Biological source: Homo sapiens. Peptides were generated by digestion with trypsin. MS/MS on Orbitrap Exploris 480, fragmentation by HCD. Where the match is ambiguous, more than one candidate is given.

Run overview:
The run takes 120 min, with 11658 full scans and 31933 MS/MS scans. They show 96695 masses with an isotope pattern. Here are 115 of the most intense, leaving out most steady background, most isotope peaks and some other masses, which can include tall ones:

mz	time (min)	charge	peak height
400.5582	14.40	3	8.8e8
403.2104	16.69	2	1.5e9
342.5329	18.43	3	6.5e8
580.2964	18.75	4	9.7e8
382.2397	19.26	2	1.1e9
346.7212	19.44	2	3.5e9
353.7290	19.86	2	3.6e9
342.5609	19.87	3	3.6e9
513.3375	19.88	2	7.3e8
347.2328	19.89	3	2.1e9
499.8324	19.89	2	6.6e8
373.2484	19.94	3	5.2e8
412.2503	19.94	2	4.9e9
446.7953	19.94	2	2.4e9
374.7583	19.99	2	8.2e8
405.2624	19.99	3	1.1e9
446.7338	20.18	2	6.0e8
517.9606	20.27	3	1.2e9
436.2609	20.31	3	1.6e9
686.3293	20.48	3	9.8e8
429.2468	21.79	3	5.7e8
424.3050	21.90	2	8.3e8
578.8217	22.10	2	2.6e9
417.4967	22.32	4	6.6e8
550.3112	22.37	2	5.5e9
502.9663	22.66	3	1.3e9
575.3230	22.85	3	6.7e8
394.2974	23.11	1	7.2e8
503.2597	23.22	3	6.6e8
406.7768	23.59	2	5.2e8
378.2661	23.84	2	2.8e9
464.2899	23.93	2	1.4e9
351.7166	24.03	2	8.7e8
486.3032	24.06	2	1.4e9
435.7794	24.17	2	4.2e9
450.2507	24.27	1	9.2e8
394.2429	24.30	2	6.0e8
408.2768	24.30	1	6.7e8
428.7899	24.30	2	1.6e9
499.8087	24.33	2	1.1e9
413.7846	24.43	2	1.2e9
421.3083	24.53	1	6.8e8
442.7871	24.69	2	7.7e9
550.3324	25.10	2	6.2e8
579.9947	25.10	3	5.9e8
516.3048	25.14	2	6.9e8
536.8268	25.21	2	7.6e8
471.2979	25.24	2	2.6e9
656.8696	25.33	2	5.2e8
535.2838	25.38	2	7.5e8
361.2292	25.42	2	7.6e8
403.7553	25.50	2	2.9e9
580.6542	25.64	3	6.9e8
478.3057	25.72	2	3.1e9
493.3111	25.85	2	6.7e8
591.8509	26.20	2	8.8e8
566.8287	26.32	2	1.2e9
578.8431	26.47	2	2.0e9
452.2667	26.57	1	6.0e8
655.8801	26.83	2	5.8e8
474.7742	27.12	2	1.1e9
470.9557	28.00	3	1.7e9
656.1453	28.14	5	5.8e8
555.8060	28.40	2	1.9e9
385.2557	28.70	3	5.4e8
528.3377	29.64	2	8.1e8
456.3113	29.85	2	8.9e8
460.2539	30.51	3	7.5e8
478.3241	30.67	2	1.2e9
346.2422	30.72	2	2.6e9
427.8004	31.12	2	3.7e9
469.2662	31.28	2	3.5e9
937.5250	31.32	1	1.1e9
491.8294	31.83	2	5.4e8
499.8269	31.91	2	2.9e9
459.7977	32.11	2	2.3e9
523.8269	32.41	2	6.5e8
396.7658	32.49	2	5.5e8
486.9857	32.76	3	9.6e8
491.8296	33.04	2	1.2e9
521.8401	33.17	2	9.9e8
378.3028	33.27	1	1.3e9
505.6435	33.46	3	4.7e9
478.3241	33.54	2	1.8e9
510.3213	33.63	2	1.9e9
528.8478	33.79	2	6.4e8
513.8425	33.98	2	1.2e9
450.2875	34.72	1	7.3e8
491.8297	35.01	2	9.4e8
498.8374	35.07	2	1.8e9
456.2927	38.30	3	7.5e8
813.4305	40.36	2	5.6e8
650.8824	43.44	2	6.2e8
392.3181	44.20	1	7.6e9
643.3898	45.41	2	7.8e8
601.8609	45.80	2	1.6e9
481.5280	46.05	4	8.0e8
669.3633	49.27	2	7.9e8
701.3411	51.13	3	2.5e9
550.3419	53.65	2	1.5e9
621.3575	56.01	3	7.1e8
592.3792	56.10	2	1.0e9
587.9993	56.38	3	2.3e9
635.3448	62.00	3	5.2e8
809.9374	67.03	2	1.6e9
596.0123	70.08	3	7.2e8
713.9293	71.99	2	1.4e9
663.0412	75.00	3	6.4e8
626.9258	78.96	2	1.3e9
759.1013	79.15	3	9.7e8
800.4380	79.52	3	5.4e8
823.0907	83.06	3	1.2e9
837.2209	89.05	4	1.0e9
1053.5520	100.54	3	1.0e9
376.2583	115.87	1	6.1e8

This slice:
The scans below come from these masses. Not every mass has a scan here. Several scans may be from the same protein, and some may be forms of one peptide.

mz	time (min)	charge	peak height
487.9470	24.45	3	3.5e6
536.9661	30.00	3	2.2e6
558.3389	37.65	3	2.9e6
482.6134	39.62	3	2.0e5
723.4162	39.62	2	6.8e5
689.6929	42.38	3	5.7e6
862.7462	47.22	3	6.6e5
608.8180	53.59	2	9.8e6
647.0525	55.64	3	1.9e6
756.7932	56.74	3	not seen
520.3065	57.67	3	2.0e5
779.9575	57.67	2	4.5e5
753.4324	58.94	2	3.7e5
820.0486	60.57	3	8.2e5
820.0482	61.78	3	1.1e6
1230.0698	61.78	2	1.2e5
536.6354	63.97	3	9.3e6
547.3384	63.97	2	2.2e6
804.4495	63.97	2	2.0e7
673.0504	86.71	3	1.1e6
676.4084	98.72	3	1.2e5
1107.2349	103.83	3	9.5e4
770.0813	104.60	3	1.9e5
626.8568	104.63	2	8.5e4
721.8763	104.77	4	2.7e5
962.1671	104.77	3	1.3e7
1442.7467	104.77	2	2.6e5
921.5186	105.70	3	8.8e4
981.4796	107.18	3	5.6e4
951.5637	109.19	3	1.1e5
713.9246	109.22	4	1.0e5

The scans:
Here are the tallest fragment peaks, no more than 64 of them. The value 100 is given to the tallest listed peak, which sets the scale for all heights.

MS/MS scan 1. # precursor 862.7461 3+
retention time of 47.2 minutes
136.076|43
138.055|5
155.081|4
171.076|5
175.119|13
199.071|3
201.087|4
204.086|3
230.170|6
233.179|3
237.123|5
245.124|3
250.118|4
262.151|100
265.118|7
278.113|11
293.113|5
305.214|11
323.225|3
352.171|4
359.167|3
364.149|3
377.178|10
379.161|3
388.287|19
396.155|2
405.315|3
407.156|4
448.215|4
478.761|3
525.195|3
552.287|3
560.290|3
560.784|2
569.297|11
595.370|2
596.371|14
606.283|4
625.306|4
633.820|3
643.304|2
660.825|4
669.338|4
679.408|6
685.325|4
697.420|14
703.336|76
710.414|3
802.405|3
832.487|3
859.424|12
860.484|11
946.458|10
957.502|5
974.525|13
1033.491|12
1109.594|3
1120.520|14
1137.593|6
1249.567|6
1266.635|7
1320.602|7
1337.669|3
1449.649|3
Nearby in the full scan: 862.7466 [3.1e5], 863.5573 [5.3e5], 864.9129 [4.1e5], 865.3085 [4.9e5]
Peaks accounted for: 136.076 imm(Y), 155.081 PG internal, 175.119 y1+, 201.087 EA internal, 237.123 YT-CO internal, 245.124 y2-NH3+, 250.118 YN-CO internal, 262.151 y2+, 265.118 YT internal, 278.113 YN internal, 293.113 YE internal, 305.214 whole tag, 352.171 y7++, 359.167 y3-H2O+, 364.149 YEA internal, 377.178 y3+, 379.161 TYN internal, 405.315 a1+, 407.156 NYE internal, 448.215 y4+, 478.761 b5-H2O++, 560.290 b6-H2O++, 560.784 b6-NH3++, 569.297 b6++, 596.371 b2+, 606.283 y6+, 625.306 b7-NH3++, 633.820 b7++, 660.825 b8-NH3++, 669.338 b8++, 679.408 b3-H2O+, 685.325 y7-H2O+, 697.420 b3+, 703.336 y7+, 802.405 y8+, 832.487 a4+, 859.424 y9+, 860.484 b4+, 946.458 y10+, 957.502 b5-NH3+, 974.525 b5+, 1033.491 y11+, 1109.594 a6+, 1120.520 y12+, 1137.593 b6+, 1249.567 y13+, 1266.635 b7+, 1320.602 y14+, 1337.669 b8+, 1449.649 y15+
Leading candidate: K[TMTpro]YTYNYEAESSSGVPGTADSR, 98%
Source protein: Apolipoprotein B-100 (APOB, P04114)

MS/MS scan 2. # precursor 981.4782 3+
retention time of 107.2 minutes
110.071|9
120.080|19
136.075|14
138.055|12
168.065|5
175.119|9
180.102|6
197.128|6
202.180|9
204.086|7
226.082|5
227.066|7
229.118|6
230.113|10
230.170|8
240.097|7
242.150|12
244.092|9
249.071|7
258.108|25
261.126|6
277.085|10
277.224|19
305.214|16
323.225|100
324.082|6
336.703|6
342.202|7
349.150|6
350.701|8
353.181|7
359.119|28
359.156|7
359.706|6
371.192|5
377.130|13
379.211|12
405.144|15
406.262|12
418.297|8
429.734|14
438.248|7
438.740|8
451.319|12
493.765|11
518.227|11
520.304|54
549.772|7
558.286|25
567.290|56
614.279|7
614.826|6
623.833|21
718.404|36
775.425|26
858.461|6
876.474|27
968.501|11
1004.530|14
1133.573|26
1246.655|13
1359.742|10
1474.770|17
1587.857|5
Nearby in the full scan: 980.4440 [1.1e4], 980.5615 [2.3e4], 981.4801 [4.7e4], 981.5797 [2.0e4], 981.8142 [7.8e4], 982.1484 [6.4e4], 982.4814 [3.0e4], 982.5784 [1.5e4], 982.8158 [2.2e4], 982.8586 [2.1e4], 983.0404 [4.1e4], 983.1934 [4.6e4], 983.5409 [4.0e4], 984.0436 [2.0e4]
Peaks accounted for: 136.075 imm(Y), 249.071 y2+, 305.214 whole tag, 342.202 LLD internal, 349.150 ANY internal, 353.181 QEL-H2O internal, 359.119 y3-H2O+, 359.156 TQE internal, 371.192 QEL internal, 377.130 y3+, 405.144 M[Oxidation]EQ internal, 406.262 b1+, 518.227 LM[Oxidation]EQ internal, 520.304 b2+, 614.279 PTGTQE internal, 718.404 b4+, 775.425 b5+, 858.461 b6-H2O+, 876.474 b6+, 1004.530 b7+, 1133.573 b8+, 1246.655 b9+, 1359.742 b10+, 1474.770 b11+, 1587.857 b12+
Leading candidate: [TMTpro]-TNPTGTQELLDIANYLM[Oxidation]EQIQDD, 99%
Source protein: Apolipoprotein B-100 (APOB, P04114)

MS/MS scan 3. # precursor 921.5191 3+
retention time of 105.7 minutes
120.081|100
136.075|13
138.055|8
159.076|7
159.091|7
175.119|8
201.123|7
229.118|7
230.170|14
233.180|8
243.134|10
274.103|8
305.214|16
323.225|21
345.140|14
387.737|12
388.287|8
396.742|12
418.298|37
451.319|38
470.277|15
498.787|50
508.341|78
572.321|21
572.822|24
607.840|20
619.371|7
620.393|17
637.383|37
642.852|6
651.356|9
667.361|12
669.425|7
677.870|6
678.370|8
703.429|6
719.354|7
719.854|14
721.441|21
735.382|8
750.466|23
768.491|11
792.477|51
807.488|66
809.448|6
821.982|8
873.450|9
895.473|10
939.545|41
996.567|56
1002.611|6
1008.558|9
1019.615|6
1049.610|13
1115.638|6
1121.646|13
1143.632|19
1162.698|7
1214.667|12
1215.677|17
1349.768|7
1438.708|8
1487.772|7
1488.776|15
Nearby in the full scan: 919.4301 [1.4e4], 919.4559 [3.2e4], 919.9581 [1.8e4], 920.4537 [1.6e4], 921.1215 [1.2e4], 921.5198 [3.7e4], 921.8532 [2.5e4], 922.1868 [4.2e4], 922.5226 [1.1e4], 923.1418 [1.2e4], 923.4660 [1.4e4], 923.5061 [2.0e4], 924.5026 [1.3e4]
Peaks accounted for: 120.081 imm(F), 159.076 AS internal, 201.123 DL-CO internal, 229.118 DL internal, 243.134 IE internal, 274.103 SAD internal, 305.214 whole tag, 345.140 ASAD internal, 451.319 y1+, 508.341 y2+, 619.371 y3-H2O+, 620.393 b3+, 637.383 y3+, 703.429 b4-H2O+, 721.441 b4+, 750.466 y4+, 792.477 b5+, 807.488 y5+, 939.545 b6+, 996.567 b7+, 1049.610 y7+, 1115.638 a8+, 1143.632 b8+, 1162.698 y8+, 1214.667 b9+, 1215.677 b9+ 13C, 1487.772 b12+
Leading candidate: [TMTpro]-TTLTAFGFASADLIEIGLEGK[TMTpro], 99%
Source protein: Apolipoprotein B-100 (APOB, P04114)

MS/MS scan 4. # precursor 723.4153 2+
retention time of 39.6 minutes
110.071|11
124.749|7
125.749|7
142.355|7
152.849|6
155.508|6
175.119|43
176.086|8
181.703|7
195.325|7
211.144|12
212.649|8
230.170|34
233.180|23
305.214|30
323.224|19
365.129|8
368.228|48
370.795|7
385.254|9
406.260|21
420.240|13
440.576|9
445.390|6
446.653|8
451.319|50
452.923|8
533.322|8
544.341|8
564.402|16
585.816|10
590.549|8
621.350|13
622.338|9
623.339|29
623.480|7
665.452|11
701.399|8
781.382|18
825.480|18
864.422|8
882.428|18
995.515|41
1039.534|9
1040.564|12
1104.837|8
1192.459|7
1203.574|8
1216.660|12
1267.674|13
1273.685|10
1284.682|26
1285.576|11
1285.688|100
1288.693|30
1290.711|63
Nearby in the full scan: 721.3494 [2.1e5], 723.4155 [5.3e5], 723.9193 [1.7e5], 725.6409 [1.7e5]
Peaks accounted for: 305.214 whole tag, 406.260 b1+, 451.319 y1+, 564.402 y2+, 621.350 b3+, 665.452 y3+, 781.382 b4+, 825.480 y4+, 864.422 b5-H2O+, 882.428 b5+, 995.515 b6+, 1040.564 y6+
Leading candidate: [TMTpro]-TSQC[Carbamidomethyl]TLK[TMTpro], 95%
Source protein: Apolipoprotein B-100 (APOB, P04114)

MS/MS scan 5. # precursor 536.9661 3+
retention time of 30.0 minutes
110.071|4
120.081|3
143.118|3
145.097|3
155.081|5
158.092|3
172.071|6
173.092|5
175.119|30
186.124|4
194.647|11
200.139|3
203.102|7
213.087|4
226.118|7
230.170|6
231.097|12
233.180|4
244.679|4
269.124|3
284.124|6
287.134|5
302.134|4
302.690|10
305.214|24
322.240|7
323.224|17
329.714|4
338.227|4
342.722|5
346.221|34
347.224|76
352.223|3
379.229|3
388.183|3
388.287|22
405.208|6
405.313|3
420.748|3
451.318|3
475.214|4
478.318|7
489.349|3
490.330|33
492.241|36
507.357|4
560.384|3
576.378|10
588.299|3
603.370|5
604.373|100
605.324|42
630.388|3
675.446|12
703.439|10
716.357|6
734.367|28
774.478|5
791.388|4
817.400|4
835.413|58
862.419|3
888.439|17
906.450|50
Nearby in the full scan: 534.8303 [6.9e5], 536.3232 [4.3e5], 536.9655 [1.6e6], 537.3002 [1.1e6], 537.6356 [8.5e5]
Peaks accounted for: 145.097 AT-CO internal, 155.081 AT-H2O internal, 158.092 y1-NH3+, 172.071 GN internal, 173.092 AT internal, 175.119 y1+, 203.102 TE-CO internal, 213.087 TE-H2O internal, 231.097 TE internal, 284.124 ATE-H2O internal, 287.134 y2-NH3+, 302.134 ATE internal, 302.690 b3++, 305.214 whole tag, 352.223 b4++, 379.229 b5-NH3++, 388.183 y3-NH3+, 405.208 y3+, 405.313 a1+, 475.214 y4-NH3+, 490.330 b2+, 492.241 y4+, 576.378 a3+, 588.299 y5-NH3+, 604.373 b3+, 605.324 y5+, 675.446 a4+, 703.439 b4+, 716.357 y6-H2O+, 734.367 y6+, 774.478 b5+, 817.400 y7-H2O+, 835.413 y7+, 888.439 y8-H2O+, 906.450 y8+
Leading candidate: K[TMTpro]GNVATEISTER, 90%; alternatively [TMTpro]-KGNVATEISTER, 5%
The site of the modification is ambiguous.
Source protein: Apolipoprotein B-100 (APOB, P04114)

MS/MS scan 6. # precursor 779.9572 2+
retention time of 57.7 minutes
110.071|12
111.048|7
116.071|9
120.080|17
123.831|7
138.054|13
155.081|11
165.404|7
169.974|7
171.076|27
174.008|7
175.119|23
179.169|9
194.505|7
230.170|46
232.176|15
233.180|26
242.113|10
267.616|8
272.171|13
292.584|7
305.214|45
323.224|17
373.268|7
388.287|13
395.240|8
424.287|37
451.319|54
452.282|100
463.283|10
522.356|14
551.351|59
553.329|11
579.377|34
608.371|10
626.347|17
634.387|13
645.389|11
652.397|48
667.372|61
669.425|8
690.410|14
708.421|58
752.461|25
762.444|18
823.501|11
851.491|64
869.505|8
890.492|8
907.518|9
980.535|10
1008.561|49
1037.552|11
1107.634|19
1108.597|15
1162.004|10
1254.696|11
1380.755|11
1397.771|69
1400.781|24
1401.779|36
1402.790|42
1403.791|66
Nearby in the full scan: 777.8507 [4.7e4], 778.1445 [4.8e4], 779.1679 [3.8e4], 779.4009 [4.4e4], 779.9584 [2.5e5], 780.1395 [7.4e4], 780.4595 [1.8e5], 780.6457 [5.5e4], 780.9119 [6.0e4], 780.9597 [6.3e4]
Peaks accounted for: 120.080 imm(F), 305.214 whole tag, 424.287 a1+, 451.319 y1+, 452.282 b1+, 522.356 y2+, 551.351 b2+, 579.377 y3+, 634.387 b3-H2O+, 652.397 b3+, 690.410 y4-H2O+, 708.421 y4+, 762.444 b4-H2O+, 823.501 a5+, 851.491 b5+, 890.492 y6-NH3+, 907.518 y6+, 980.535 b6+, 1008.561 y7+, 1037.552 b7+, 1107.634 y8+, 1108.597 b8+
Leading candidate: [TMTpro]-FVTQAEGAK[TMTpro], 99%
Source protein: Apolipoprotein B-100 (APOB, P04114)

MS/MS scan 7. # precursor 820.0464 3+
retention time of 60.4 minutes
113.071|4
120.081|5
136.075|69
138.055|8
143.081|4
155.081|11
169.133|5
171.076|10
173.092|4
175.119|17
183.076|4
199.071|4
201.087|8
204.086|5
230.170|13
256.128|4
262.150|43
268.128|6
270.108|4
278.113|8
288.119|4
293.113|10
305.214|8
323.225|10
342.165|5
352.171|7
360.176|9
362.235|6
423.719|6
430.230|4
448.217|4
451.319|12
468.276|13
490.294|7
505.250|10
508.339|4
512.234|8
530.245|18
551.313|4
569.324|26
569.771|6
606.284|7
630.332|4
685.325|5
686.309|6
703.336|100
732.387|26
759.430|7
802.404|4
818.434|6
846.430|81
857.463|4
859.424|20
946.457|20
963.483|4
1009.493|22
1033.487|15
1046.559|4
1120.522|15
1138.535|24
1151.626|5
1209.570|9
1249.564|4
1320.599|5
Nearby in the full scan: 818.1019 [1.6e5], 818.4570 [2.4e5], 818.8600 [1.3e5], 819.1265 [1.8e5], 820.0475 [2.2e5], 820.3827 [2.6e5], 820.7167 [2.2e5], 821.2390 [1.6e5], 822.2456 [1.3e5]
Against scan 1, the neutral mass is about 128.10 Da lighter. The peaks in common include scan 1's y7++, y8+, y9+, y10+, y11+, y12+, y13+ and y14+. Shifted by that mass: that scan's b2+ to 468.276 (b1+ here), b3+ to 569.324 (b2+ here), b4+ to 732.387 (b3+ here), b5+ to 846.430 (b4+ here), b6+ to 1009.493 (b5+ here).
Peaks accounted for: 136.075 imm(Y), 155.081 PG internal, 173.092 TA internal, 175.119 y1+, 183.076 EA-H2O internal, 201.087 EA internal, 256.128 PGT internal, 262.150 y2+, 270.108 AES-H2O internal, 278.113 YN internal, 288.119 AES internal, 293.113 YE internal, 305.214 whole tag, 352.171 y7++, 448.217 y4+, 468.276 b1+, 551.313 b2-H2O+, 569.324 b2+, 606.284 y6+, 685.325 y7-H2O+, 686.309 y7-NH3+, 703.336 y7+, 732.387 b3+, 802.404 y8+, 818.434 a4+, 846.430 b4+, 859.424 y9+, 946.457 y10+, 1009.493 b5+, 1033.487 y11+, 1120.522 y12+, 1138.535 b6+, 1209.570 b7+, 1249.564 y13+, 1320.599 y14+
Leading candidate: [TMTpro]-YTYNYEAESSSGVPGTADSR, 99%
Source protein: Apolipoprotein B-100 (APOB, P04114)

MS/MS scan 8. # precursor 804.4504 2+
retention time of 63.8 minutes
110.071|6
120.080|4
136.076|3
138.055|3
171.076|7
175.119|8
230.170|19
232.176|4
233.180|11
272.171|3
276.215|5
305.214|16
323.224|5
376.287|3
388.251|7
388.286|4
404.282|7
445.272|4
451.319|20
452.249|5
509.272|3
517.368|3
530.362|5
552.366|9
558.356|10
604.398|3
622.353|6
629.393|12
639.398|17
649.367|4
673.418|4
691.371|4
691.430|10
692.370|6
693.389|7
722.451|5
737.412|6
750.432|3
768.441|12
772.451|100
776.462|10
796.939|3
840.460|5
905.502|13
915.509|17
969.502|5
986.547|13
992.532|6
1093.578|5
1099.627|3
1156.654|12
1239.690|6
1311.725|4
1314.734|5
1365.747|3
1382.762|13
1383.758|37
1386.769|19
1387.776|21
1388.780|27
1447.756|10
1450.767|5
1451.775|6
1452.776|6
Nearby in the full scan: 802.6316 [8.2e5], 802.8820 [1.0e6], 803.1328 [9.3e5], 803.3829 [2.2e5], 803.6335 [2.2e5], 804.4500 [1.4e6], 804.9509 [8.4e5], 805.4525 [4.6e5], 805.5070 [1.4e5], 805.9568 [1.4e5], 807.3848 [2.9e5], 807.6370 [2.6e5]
Peaks accounted for: 120.080 imm(F), 305.214 whole tag, 445.272 b2-CH4SO+, 451.319 y1+, 452.249 b1+, 509.272 b2+, 552.366 y2+, 558.356 b3-CH4SO+, 622.353 b3+, 629.393 b4-CH4SO+, 639.398 y3+, 693.389 b4+, 750.432 y4-H2O+, 768.441 y4+, 772.451 precursor-CH4SO++, 776.462 b5-CH4SO+, 840.460 b5+, 905.502 b6-CH4SO+, 915.509 y5+, 969.502 b6+, 986.547 y6+, 992.532 b7-CH4SO+, 1093.578 b8-CH4SO+, 1099.627 y7+, 1156.654 y8+
Leading candidate: [TMTpro]-M[Oxidation]GLAFESTK[TMTpro], 99%
Source protein: Apolipoprotein B-100 (APOB, P04114)

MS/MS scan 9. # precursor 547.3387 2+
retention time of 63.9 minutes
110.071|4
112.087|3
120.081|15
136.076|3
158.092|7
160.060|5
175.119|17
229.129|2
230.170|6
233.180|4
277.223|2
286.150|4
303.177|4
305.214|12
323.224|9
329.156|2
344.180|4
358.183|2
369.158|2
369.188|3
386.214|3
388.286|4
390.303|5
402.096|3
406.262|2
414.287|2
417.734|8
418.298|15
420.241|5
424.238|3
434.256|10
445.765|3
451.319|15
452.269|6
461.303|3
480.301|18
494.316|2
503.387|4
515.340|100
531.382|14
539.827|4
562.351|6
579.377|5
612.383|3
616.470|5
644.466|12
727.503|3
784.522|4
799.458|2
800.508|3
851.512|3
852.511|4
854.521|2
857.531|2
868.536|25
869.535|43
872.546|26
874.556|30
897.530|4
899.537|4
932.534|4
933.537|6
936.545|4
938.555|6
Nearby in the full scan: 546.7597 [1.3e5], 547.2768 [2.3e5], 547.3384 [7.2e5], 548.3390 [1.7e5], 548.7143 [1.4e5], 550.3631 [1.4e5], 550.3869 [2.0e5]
Peaks accounted for: 112.087 imm(R-NH3), 158.092 y1-NH3+, 175.119 y1+, 229.129 y2-NH3+, 286.150 y3-NH3+, 303.177 y3+, 305.214 whole tag, 386.214 y4-CH4SO+, 390.303 a1+, 418.298 b1+, 503.387 a2+, 515.340 precursor-CH4SO++, 531.382 b2+, 612.383 y6-CH4SO+, 616.470 a3+, 644.466 b3+, 727.503 b4-CH4SO+, 784.522 b5-CH4SO+
Leading candidate: [TMTpro]-LLLM[Oxidation]GAR, 90%
Source protein: Apolipoprotein B-100 (APOB, P04114)

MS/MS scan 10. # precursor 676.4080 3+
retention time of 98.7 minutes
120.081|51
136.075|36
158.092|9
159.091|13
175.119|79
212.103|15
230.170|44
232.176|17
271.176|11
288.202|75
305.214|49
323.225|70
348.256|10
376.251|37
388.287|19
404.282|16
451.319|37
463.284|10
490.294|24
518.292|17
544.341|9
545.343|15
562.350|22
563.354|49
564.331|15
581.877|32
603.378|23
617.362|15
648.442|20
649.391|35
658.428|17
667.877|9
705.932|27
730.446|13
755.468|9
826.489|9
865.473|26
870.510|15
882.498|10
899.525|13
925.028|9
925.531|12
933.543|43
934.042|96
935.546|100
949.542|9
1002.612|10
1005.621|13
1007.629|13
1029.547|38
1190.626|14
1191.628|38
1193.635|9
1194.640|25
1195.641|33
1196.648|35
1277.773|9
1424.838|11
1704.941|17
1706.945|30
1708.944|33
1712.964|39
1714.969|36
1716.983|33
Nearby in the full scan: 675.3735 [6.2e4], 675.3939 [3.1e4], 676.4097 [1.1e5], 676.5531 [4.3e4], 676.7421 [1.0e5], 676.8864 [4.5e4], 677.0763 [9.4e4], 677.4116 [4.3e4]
Peaks accounted for: 120.081 imm(F), 158.092 y1-NH3+, 175.119 y1+, 271.176 y2-NH3+, 288.202 y2+, 305.214 whole tag, 348.256 a1+, 376.251 b1+, 490.294 b2+, 518.292 y4+, 581.877 y7++, 603.378 b3+, 617.362 y5+, 649.391 b6++, 705.932 b7++, 730.446 y6+, 755.468 b8++, 826.489 y11++, 865.473 b5+, 870.510 b10++, 1277.773 y8+, 1424.838 y9+
Leading candidate: [TMTpro]-ANLFN[Deamidated]K[TMTpro]LVTELR, 99%
Source protein: Apolipoprotein B-100 (APOB, P04114)

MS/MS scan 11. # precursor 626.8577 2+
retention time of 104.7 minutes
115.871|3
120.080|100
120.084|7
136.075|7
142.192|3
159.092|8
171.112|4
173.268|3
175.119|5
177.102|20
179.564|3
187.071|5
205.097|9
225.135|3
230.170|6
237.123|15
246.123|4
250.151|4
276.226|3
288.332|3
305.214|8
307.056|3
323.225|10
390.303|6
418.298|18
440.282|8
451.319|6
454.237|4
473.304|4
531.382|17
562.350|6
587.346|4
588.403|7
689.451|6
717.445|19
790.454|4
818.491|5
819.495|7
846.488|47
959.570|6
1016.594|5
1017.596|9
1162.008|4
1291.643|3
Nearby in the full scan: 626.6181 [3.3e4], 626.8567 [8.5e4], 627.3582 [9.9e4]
Peaks accounted for: 120.080 imm(F), 171.112 LG internal, 177.102 GF-CO internal, 187.071 GE internal, 205.097 GF internal, 237.123 y2+, 305.214 whole tag, 390.303 a1+, 418.298 b1+, 531.382 b2+, 588.403 b3+, 689.451 a4+, 717.445 b4+, 818.491 a5+, 846.488 b5+, 959.570 b6+, 1016.594 b7+
Leading candidate: [TMTpro]-ILGEELGFA, 99%
Source protein: Apolipoprotein B-100 (APOB, P04114)

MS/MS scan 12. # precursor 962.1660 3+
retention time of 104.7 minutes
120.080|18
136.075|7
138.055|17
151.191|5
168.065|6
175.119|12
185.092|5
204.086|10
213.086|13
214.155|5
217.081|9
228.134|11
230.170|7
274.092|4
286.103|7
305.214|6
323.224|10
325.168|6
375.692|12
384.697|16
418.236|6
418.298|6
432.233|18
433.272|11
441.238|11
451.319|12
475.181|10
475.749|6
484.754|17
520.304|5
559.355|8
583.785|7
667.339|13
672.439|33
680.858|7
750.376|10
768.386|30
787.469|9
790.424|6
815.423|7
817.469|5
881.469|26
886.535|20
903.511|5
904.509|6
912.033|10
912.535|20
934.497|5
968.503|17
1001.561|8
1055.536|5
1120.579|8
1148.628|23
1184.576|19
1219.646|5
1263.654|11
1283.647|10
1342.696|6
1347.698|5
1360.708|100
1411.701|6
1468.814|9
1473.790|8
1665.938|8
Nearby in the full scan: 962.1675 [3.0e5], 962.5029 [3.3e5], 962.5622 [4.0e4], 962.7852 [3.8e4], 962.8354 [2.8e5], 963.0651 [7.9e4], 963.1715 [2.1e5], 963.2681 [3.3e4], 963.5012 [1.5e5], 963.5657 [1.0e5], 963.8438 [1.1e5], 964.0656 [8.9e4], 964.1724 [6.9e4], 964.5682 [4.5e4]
Peaks accounted for: 120.080 imm(F), 175.119 y1+, 185.092 PD-CO internal, 213.086 PD internal, 217.081 SE internal, 228.134 VQ internal, 305.214 whole tag, 433.272 b1+, 475.181 PDFD internal, 520.304 b2+, 559.355 y5+, 667.339 b3+, 672.439 y6+, 680.858 y12++, 750.376 b4-H2O+, 768.386 b4+, 787.469 y7+, 817.469 b5-CH4SO+, 881.469 b5+, 886.535 y8+, 904.509 b6-CH4SO+, 968.503 b6+, 1001.561 y9+, 1055.536 b7+, 1120.579 b8-CH4SO+, 1148.628 y10+, 1184.576 b8+, 1219.646 b9-CH4SO+, 1263.654 y11+, 1283.647 b9+, 1342.696 y12-H2O+, 1347.698 b10-CH4SO+, 1360.708 y12+, 1411.701 b10+, 1473.790 y13+
Leading candidate: [TMTpro]-QSM[Oxidation]TLSSEVQIPDFDVDLGTILR, 99%
Source protein: Apolipoprotein B-100 (APOB, P04114)

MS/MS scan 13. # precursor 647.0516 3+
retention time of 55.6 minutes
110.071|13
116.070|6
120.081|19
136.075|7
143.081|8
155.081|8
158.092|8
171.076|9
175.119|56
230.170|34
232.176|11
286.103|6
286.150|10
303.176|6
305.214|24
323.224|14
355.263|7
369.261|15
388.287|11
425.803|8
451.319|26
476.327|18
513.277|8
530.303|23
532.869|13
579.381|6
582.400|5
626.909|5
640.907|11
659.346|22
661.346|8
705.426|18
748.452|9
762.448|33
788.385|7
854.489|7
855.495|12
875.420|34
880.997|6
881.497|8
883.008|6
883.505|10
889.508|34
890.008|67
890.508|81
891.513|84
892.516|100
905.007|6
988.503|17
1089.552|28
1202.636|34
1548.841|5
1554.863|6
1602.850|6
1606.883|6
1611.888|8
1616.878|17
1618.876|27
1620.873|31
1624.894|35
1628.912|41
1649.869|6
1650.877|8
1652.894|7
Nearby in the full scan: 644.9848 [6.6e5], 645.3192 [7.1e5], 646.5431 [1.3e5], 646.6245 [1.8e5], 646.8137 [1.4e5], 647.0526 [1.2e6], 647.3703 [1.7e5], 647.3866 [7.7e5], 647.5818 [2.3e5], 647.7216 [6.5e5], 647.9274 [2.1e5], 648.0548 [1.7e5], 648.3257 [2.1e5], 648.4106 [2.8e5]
Peaks accounted for: 158.092 y1-NH3+, 175.119 y1+, 286.150 y2-NH3+, 303.176 y2+, 305.214 whole tag, 369.261 b1++, 425.803 b2++, 476.327 b3++, 513.277 y4-NH3+, 530.303 y4+, 532.869 b4++, 640.907 b6++, 659.346 y5+, 705.426 b7++, 762.448 b8++, 788.385 y6+, 875.420 y7+, 988.503 y8+, 1089.552 y9+, 1202.636 y10+
Leading candidate: [TMTpro]-K[TMTpro]LTISEQ[Deamidated]NIQR, 99%
Source protein: Apolipoprotein B-100 (APOB, P04114)

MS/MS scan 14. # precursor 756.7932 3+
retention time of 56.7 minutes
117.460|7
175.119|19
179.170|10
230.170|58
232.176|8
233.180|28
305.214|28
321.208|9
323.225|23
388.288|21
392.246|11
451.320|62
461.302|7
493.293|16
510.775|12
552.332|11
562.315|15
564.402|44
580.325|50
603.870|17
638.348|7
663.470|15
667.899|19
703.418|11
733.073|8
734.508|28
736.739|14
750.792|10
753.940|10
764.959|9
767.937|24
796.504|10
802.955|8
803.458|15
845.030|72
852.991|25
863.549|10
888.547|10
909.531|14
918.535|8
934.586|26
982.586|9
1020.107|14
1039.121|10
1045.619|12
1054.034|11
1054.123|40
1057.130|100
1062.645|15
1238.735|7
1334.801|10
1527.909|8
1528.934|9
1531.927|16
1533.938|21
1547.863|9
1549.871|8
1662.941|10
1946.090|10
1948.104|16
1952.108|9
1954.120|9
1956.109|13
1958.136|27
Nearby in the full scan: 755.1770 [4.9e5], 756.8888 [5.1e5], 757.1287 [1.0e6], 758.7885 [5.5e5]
Peaks accounted for: 305.214 whole tag, 392.246 b1+, 451.320 y1+, 493.293 b2+, 552.332 a3+, 562.315 b3-H2O+, 564.402 y2+, 580.325 b3+, 603.870 b6++, 663.470 y3+, 667.899 b7++, 703.418 b8++, 734.508 y4+, 750.792 precursor-H2O+++, 767.937 b9++, 796.504 y9++, 803.458 b10++, 845.030 y10++, 852.991 b11++, 863.549 y5+, 888.547 y11++, 909.531 b12++, 934.586 y6+, 1045.619 y7-NH3+, 1062.645 y7+, 1334.801 b7+
Leading candidate: [TMTpro]-STSPPK[TMTpro]QAEAVLK[TMTpro], 99%
Source protein: Apolipoprotein B-100 (APOB, P04114)

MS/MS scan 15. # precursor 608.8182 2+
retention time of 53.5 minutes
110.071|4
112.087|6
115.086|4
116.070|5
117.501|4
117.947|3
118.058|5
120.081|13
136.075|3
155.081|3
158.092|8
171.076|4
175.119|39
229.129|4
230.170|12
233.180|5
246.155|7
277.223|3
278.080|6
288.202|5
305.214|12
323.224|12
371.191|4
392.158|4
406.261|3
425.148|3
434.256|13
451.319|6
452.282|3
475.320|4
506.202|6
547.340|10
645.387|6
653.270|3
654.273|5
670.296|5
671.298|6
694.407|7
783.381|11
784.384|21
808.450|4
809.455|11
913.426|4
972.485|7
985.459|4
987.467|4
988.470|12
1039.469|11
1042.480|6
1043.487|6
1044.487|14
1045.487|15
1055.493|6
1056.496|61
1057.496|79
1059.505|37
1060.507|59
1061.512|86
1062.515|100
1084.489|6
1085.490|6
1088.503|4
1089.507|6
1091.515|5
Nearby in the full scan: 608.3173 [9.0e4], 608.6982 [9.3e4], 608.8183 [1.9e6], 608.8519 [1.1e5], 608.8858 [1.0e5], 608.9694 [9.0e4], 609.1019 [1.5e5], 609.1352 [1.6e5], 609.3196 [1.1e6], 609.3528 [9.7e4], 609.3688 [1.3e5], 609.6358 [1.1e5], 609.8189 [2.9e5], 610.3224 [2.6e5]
Peaks accounted for: 112.087 imm(R-NH3), 120.081 imm(F), 158.092 y1-NH3+, 175.119 y1+, 229.129 y2-NH3+, 246.155 y2+, 305.214 whole tag, 392.158 y3-NH3+, 406.261 a1+, 434.256 b1+, 506.202 y4-NH3+, 547.340 b2+, 653.270 y5-NH3+, 670.296 y5+, 694.407 b3+, 783.381 y6+, 808.450 b4+
Leading candidate: [TMTpro]-EIFNM[Dioxidation]AR, 90%
Source protein: Apolipoprotein B-100 (APOB, P04114)

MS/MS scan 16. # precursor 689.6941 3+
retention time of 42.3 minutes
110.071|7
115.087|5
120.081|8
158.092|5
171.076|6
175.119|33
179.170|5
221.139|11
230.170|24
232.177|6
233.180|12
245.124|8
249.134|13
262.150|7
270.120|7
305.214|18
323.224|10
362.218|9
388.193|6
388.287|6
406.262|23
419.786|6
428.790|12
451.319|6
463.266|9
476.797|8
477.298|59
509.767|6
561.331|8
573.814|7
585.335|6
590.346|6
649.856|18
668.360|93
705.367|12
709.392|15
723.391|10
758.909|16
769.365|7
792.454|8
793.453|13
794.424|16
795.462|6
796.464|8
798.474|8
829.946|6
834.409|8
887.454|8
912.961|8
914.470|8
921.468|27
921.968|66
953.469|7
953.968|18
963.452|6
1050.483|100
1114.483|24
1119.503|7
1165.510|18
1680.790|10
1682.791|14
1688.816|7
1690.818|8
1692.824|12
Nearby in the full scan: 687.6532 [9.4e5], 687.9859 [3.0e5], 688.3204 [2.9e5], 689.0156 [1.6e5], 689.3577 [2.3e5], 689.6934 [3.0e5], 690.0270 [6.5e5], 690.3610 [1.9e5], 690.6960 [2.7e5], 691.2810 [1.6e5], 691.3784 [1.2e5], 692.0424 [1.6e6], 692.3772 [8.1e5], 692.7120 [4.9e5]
Peaks accounted for: 120.081 imm(F), 158.092 y1-NH3+, 175.119 y1+, 245.124 y2-NH3+, 262.150 y2+, 305.214 whole tag, 406.262 b1+, 419.786 b2++, 477.298 b3++, 585.335 b5++, 649.856 b6++, 668.360 precursor-CH4SO+++, 705.367 y7-CH4SO+, 723.391 b7++, 758.909 b8++, 769.365 y7+, 794.424 b9++, 829.946 b10++, 834.409 y8-CH4SO+, 963.452 y9-CH4SO+, 1050.483 y10-CH4SO+, 1114.483 y10+, 1165.510 y11-CH4SO+
Leading candidate: [TMTpro]-TK[TMTpro]N[Deamidated]SEEFAAAM[Oxidation]SR, 99%
Source protein: Apolipoprotein B-100 (APOB, P04114)

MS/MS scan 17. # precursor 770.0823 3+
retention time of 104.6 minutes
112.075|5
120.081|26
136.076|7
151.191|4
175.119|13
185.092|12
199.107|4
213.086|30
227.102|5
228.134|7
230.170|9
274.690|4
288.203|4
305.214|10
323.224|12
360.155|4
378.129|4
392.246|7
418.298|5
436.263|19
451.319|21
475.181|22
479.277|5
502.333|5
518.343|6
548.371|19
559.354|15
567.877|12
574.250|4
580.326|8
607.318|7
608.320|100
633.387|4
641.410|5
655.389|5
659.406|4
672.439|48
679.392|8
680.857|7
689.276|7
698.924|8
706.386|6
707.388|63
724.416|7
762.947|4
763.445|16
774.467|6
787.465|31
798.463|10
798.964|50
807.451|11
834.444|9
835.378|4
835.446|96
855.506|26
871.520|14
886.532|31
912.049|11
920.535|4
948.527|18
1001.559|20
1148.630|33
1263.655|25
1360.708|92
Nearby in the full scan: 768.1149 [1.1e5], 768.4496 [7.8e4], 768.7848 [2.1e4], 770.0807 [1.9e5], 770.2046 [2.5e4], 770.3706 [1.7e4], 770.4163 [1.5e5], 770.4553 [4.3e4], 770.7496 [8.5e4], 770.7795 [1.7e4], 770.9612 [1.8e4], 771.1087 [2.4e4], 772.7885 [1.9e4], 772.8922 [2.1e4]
Compared with scan 12, the neutral mass is about 576.25 Da lighter. The peaks in common include scan 12's y6+, y7+, y8+, y9+, y10+, y11+, y12+ and y12++. Moved by the same mass: scan 12's b6+ to 392.246 (b1+ here), b7+ to 479.277 (b2+ here), b8+ to 608.320 (b3+ here), b9+ to 707.388 (b4+ here), b10+ to 835.446 (b5+ here).
Peaks accounted for: 120.081 imm(F), 175.119 y1+, 185.092 PD-CO internal, 213.086 PD internal, 228.134 VQ internal, 288.203 y2+, 305.214 whole tag, 360.155 PDF internal, 378.129 DFD internal, 392.246 b1+, 475.181 PDFD internal, 479.277 b2+, 502.333 y4+, 559.354 y5+, 574.250 PDFDV internal, 580.326 a3+, 608.320 b3+, 672.439 y6+, 679.392 a4+, 680.857 y12++, 689.276 PDFDVD internal, 707.388 b4+, 787.465 y7+, 807.451 a5+, 835.446 b5+, 886.532 y8+, 920.535 a6+, 948.527 b6+, 1001.559 y9+, 1148.630 y10+, 1263.655 y11+, 1360.708 y12+
Leading candidate: [TMTpro]-SSEVQIPDFDVDLGTILR, 99%
Source protein: Apolipoprotein B-100 (APOB, P04114)

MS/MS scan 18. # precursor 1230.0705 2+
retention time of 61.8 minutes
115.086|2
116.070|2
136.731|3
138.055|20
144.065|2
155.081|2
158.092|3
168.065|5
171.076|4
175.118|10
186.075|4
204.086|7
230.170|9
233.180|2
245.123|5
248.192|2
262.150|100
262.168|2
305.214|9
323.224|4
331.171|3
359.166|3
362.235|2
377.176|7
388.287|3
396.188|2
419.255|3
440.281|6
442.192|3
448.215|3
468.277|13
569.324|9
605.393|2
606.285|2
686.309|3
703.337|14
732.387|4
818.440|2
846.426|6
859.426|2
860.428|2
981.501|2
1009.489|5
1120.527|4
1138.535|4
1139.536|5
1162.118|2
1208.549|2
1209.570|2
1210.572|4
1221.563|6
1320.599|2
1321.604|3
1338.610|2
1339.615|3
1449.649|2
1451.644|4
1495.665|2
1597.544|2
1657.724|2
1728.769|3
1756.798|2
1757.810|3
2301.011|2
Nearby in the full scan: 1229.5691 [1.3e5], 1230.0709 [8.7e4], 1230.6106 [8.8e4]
Peaks accounted for: 155.081 PG internal, 158.092 y1-NH3+, 175.118 y1+, 245.123 y2-NH3+, 262.150 y2+, 305.214 whole tag, 359.166 y3-H2O+, 377.176 y3+, 440.281 a1+, 442.192 PGTAD internal, 448.215 y4+, 468.277 b1+, 569.324 b2+, 606.285 y6+, 686.309 y7-NH3+, 703.337 y7+, 732.387 b3+, 818.440 a4+, 846.426 b4+, 859.426 y9+, 860.428 y9+ 13C, 981.501 a5+, 1009.489 b5+, 1120.527 y12+, 1138.535 b6+, 1139.536 b6+ 13C, 1209.570 b7+, 1210.572 b7+ 13C, 1320.599 y14+, 1321.604 y14+ 13C, 1338.610 b8+, 1339.615 b8+ 13C, 1449.649 y15+, 1495.665 b10-NH3+
Leading candidate: [TMTpro]-YTYNYEAESSSGVPGTADSR as its M+1 isotope, 99%
Source protein: Apolipoprotein B-100 (APOB, P04114)

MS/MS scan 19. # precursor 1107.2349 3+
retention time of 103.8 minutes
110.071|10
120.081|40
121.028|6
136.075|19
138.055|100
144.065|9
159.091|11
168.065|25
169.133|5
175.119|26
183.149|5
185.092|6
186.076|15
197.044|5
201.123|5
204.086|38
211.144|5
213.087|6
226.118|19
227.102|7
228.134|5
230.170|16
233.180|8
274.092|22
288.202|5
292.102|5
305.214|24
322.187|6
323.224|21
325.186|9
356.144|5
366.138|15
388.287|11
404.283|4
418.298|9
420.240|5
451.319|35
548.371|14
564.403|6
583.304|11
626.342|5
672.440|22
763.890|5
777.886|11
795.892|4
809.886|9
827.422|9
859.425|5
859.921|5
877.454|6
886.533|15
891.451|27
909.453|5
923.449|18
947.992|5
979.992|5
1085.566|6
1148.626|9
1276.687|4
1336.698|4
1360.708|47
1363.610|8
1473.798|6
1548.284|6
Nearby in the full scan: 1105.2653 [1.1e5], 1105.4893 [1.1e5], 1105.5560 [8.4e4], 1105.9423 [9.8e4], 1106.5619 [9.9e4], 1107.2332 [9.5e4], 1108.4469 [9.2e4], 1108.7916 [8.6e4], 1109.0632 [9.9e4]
Peaks accounted for: 120.081 imm(F), 136.075 imm(Y), 175.119 y1+, 288.202 y2+, 305.214 whole tag, 583.304 b2+, 672.440 y6+, 809.886 b11++, 859.425 b12++, 859.921 b12++ 13C, 886.533 y8+, 923.449 b13++, 979.992 b14++, 1085.566 precursor-CH4SO+++, 1148.626 y10+, 1360.708 y12+, 1473.798 y13+
Leading candidate: [TMTpro]-YN[Deamidated]RQSM[Oxidation]TLSSEVQIPDFDVDLGTILR as its M+1 isotope, 85%
Source protein: Apolipoprotein B-100 (APOB, P04114)

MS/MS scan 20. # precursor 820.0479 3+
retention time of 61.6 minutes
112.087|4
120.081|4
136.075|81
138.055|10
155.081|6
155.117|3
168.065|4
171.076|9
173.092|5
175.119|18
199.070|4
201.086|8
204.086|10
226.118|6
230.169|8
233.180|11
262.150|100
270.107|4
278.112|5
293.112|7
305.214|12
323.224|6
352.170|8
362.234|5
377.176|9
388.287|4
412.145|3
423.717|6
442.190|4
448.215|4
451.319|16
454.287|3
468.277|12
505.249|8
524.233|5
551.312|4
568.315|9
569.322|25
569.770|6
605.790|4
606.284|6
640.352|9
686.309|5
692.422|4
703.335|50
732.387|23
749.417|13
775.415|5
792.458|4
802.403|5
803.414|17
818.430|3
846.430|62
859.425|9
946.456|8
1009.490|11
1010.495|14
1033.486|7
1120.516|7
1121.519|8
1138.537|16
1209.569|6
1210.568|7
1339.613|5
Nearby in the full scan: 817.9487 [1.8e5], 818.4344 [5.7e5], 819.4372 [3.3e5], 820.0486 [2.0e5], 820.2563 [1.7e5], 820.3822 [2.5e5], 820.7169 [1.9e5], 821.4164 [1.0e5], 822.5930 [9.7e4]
The same precursor as scan 7. Shared peaks include that scan's y6+, y7+, y7++, y8+, y9+, y10+, y11+ and y12+.
Peaks accounted for: 112.087 imm(R-NH3), 136.075 imm(Y), 155.081 PG internal, 173.092 TA internal, 175.119 y1+, 201.086 EA internal, 262.150 y2+, 278.112 YN internal, 293.112 YE internal, 305.214 whole tag, 352.170 y7++, 377.176 y3+, 442.190 PGTAD internal, 448.215 y4+, 468.277 b1+, 551.312 b2-H2O+, 569.322 b2+, 606.284 y6+, 686.309 y7-NH3+, 703.335 y7+, 732.387 b3+, 802.403 y8+, 818.430 a4+, 846.430 b4+, 859.425 y9+, 946.456 y10+, 1009.490 b5+, 1010.495 b5+ 13C, 1033.486 y11+, 1120.516 y12+, 1121.519 b6-NH3+, 1138.537 b6+, 1209.569 b7+, 1210.568 b7+ 13C
Leading candidate: [TMTpro]-YTYNYEAESSSGVPGTADSR, 99%
Source protein: Apolipoprotein B-100 (APOB, P04114)

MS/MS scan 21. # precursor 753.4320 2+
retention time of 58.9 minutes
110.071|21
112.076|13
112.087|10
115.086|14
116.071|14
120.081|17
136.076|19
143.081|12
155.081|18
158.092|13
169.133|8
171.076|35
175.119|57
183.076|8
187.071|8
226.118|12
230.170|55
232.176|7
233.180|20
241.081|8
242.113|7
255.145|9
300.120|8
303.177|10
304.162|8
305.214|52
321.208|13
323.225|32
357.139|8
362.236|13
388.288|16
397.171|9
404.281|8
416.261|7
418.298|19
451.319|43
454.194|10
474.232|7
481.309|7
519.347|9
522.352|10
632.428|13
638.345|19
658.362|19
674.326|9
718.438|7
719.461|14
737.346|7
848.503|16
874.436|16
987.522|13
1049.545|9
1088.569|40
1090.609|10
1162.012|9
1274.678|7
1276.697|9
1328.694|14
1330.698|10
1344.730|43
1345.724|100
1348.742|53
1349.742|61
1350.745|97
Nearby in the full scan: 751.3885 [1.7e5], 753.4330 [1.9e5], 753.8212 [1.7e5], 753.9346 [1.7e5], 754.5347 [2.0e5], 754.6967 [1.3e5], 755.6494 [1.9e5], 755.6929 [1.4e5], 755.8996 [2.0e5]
Peaks accounted for: 112.087 imm(R-NH3), 158.092 y1-NH3+, 175.119 y1+, 303.177 y2+, 305.214 whole tag, 416.261 y3+, 418.298 b1+, 519.347 b2+, 632.428 b3+, 658.362 y5+, 719.461 b4+, 848.503 b5+, 874.436 y7+, 987.522 y8+, 1088.569 y9+, 1090.609 b7+
Leading candidate: [TMTpro]-LTISEQNIQR, 99%
Source protein: Apolipoprotein B-100 (APOB, P04114)

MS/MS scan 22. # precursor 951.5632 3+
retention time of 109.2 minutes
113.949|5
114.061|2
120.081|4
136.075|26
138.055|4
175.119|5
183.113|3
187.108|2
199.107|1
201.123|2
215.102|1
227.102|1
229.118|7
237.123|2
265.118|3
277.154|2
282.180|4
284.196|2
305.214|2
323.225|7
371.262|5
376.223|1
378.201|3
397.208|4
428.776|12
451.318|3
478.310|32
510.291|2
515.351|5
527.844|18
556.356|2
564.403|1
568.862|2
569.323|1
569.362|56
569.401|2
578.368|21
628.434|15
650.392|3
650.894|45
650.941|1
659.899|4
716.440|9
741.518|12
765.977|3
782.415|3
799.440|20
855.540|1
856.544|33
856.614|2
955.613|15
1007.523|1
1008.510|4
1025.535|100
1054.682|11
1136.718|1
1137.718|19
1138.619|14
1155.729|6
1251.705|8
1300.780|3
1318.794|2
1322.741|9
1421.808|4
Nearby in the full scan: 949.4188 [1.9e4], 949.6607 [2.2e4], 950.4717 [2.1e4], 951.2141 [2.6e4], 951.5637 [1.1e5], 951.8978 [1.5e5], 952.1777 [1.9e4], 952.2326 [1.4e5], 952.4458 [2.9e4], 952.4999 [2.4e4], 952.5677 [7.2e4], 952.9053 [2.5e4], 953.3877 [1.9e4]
Peaks accounted for: 136.075 imm(Y), 175.119 y1+, 183.113 VT-H2O internal, 187.108 DV-CO internal, 199.107 PE-CO internal, 201.123 VT internal, 215.102 DV internal, 227.102 PE internal, 229.118 ID internal, 237.123 TY-CO internal, 265.118 TY internal, 277.154 YL internal, 284.196 LVA internal, 305.214 whole tag, 376.223 YLV internal, 378.201 TYL internal, 515.351 b2+, 628.434 b3+, 741.518 b4+, 782.415 y7-NH3+, 799.440 y7+, 856.544 b5+, 955.613 b6+, 1007.523 y9-H2O+, 1008.510 y9-NH3+, 1025.535 y9+, 1054.682 b7+, 1137.718 b8-H2O+, 1138.619 y10+, 1155.729 b8+, 1251.705 y11+, 1300.780 b9-H2O+, 1318.794 b9+, 1322.741 y12+, 1421.808 y13+
Leading candidate: [TMTpro]-PLLIDVVTYLVALIPEPSAQQLR, 99%
Source protein: Apolipoprotein B-100 (APOB, P04114)

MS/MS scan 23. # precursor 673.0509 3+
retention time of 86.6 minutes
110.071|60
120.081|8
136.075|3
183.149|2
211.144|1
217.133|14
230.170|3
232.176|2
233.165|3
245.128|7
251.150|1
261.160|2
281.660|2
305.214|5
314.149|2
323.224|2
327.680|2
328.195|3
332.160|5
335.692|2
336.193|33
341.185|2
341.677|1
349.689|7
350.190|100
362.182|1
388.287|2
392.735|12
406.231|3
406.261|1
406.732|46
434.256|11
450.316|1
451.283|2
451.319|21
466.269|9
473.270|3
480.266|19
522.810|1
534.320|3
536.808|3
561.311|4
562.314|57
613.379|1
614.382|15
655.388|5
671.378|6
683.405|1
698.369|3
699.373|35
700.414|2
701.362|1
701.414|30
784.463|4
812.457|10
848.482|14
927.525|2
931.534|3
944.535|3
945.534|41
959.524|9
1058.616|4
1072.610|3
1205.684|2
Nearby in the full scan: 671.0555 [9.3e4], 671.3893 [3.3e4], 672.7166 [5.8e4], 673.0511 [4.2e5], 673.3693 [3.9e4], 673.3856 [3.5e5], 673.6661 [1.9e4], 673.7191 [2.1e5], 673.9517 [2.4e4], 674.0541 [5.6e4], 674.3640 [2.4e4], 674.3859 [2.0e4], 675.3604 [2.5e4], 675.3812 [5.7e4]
Peaks accounted for: 110.071 imm(H), 120.081 imm(F), 136.075 imm(Y), 183.149 LP-CO internal, 211.144 LP internal, 217.133 PF-CO internal, 233.165 LF-CO internal, 245.128 PF internal, 251.150 HL internal, 261.160 LF internal, 305.214 whole tag, 314.149 PFS-H2O internal, 332.160 PFS internal, 341.185 b3-H2O++, 341.677 b3-NH3++, 350.190 b3++, 406.261 a1+, 406.732 b4++, 434.256 b1+, 451.319 y1+, 473.270 y5++, 480.266 b5++, 534.320 a2+, 536.808 b6++, 562.314 b2+, 614.382 y2+, 671.378 a3+, 683.405 y3-H2O+, 699.373 b3+, 701.414 y3+, 784.463 a4+, 812.457 b4+, 848.482 y4+, 927.525 y5-H2O+, 931.534 a5+, 945.534 y5+, 959.524 b5+, 1058.616 y6+, 1072.610 b6+, 1205.684 y7+
Leading candidate: [TMTpro]-EQHLFLPFSYK[TMTpro], 99%
Source protein: Apolipoprotein B-100 (APOB, P04114)

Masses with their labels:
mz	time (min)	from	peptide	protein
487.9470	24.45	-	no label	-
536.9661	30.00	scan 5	K[TMTpro]GNVATEISTER (site uncertain)	APOB
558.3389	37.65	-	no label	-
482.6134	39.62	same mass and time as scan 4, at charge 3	[TMTpro]-TSQC[Carbamidomethyl]TLK[TMTpro]	APOB
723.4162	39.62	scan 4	[TMTpro]-TSQC[Carbamidomethyl]TLK[TMTpro]	APOB
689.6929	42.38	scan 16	[TMTpro]-TK[TMTpro]N[Deamidated]SEEFAAAM[Oxidation]SR	APOB
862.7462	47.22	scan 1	K[TMTpro]YTYNYEAESSSGVPGTADSR	APOB
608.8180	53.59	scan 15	[TMTpro]-EIFNM[Dioxidation]AR	APOB
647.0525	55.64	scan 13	[TMTpro]-K[TMTpro]LTISEQ[Deamidated]NIQR	APOB
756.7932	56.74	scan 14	[TMTpro]-STSPPK[TMTpro]QAEAVLK[TMTpro]	APOB
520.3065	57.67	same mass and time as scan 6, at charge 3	[TMTpro]-FVTQAEGAK[TMTpro]	APOB
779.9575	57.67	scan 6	[TMTpro]-FVTQAEGAK[TMTpro]	APOB
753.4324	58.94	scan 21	[TMTpro]-LTISEQNIQR	APOB
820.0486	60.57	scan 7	[TMTpro]-YTYNYEAESSSGVPGTADSR	APOB
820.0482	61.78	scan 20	[TMTpro]-YTYNYEAESSSGVPGTADSR	APOB
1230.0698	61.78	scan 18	[TMTpro]-YTYNYEAESSSGVPGTADSR as its M+1 isotope	APOB
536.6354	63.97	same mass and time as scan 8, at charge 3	[TMTpro]-M[Oxidation]GLAFESTK[TMTpro]	APOB
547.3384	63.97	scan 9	[TMTpro]-LLLM[Oxidation]GAR	APOB
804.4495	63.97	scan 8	[TMTpro]-M[Oxidation]GLAFESTK[TMTpro]	APOB
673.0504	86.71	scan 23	[TMTpro]-EQHLFLPFSYK[TMTpro]	APOB
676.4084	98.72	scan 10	[TMTpro]-ANLFN[Deamidated]K[TMTpro]LVTELR	APOB
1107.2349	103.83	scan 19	[TMTpro]-YN[Deamidated]RQSM[Oxidation]TLSSEVQIPDFDVDLGTILR as its M+1 isotope	APOB
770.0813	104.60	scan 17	[TMTpro]-SSEVQIPDFDVDLGTILR	APOB
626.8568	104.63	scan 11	[TMTpro]-ILGEELGFA	APOB
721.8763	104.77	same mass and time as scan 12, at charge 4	[TMTpro]-QSM[Oxidation]TLSSEVQIPDFDVDLGTILR	APOB
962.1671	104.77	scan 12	[TMTpro]-QSM[Oxidation]TLSSEVQIPDFDVDLGTILR	APOB
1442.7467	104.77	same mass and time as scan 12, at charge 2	[TMTpro]-QSM[Oxidation]TLSSEVQIPDFDVDLGTILR	APOB
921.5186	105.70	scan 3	[TMTpro]-TTLTAFGFASADLIEIGLEGK[TMTpro]	APOB
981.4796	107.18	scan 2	[TMTpro]-TNPTGTQELLDIANYLM[Oxidation]EQIQDD	APOB
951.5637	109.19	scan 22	[TMTpro]-PLLIDVVTYLVALIPEPSAQQLR	APOB
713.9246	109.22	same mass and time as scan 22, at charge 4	[TMTpro]-PLLIDVVTYLVALIPEPSAQQLR	APOB

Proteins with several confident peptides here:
- Scans 1, 2, 3, 4, 5, 6, 7, 8, 9, 10, 11, 12, 13, 14, 15, 16, 17, 18, 19, 20, 21, 22 and 23: 21 peptides of Apolipoprotein B-100 (APOB, P04114). These scans cover residues 51-71, 94-100, 116-128, 196-207, 263-273, 306-327, 334-356, 405-434, 455-477, 675-695, 779-787, 798-804, 1035-1043 and 1053-1078 of its 4563 residues.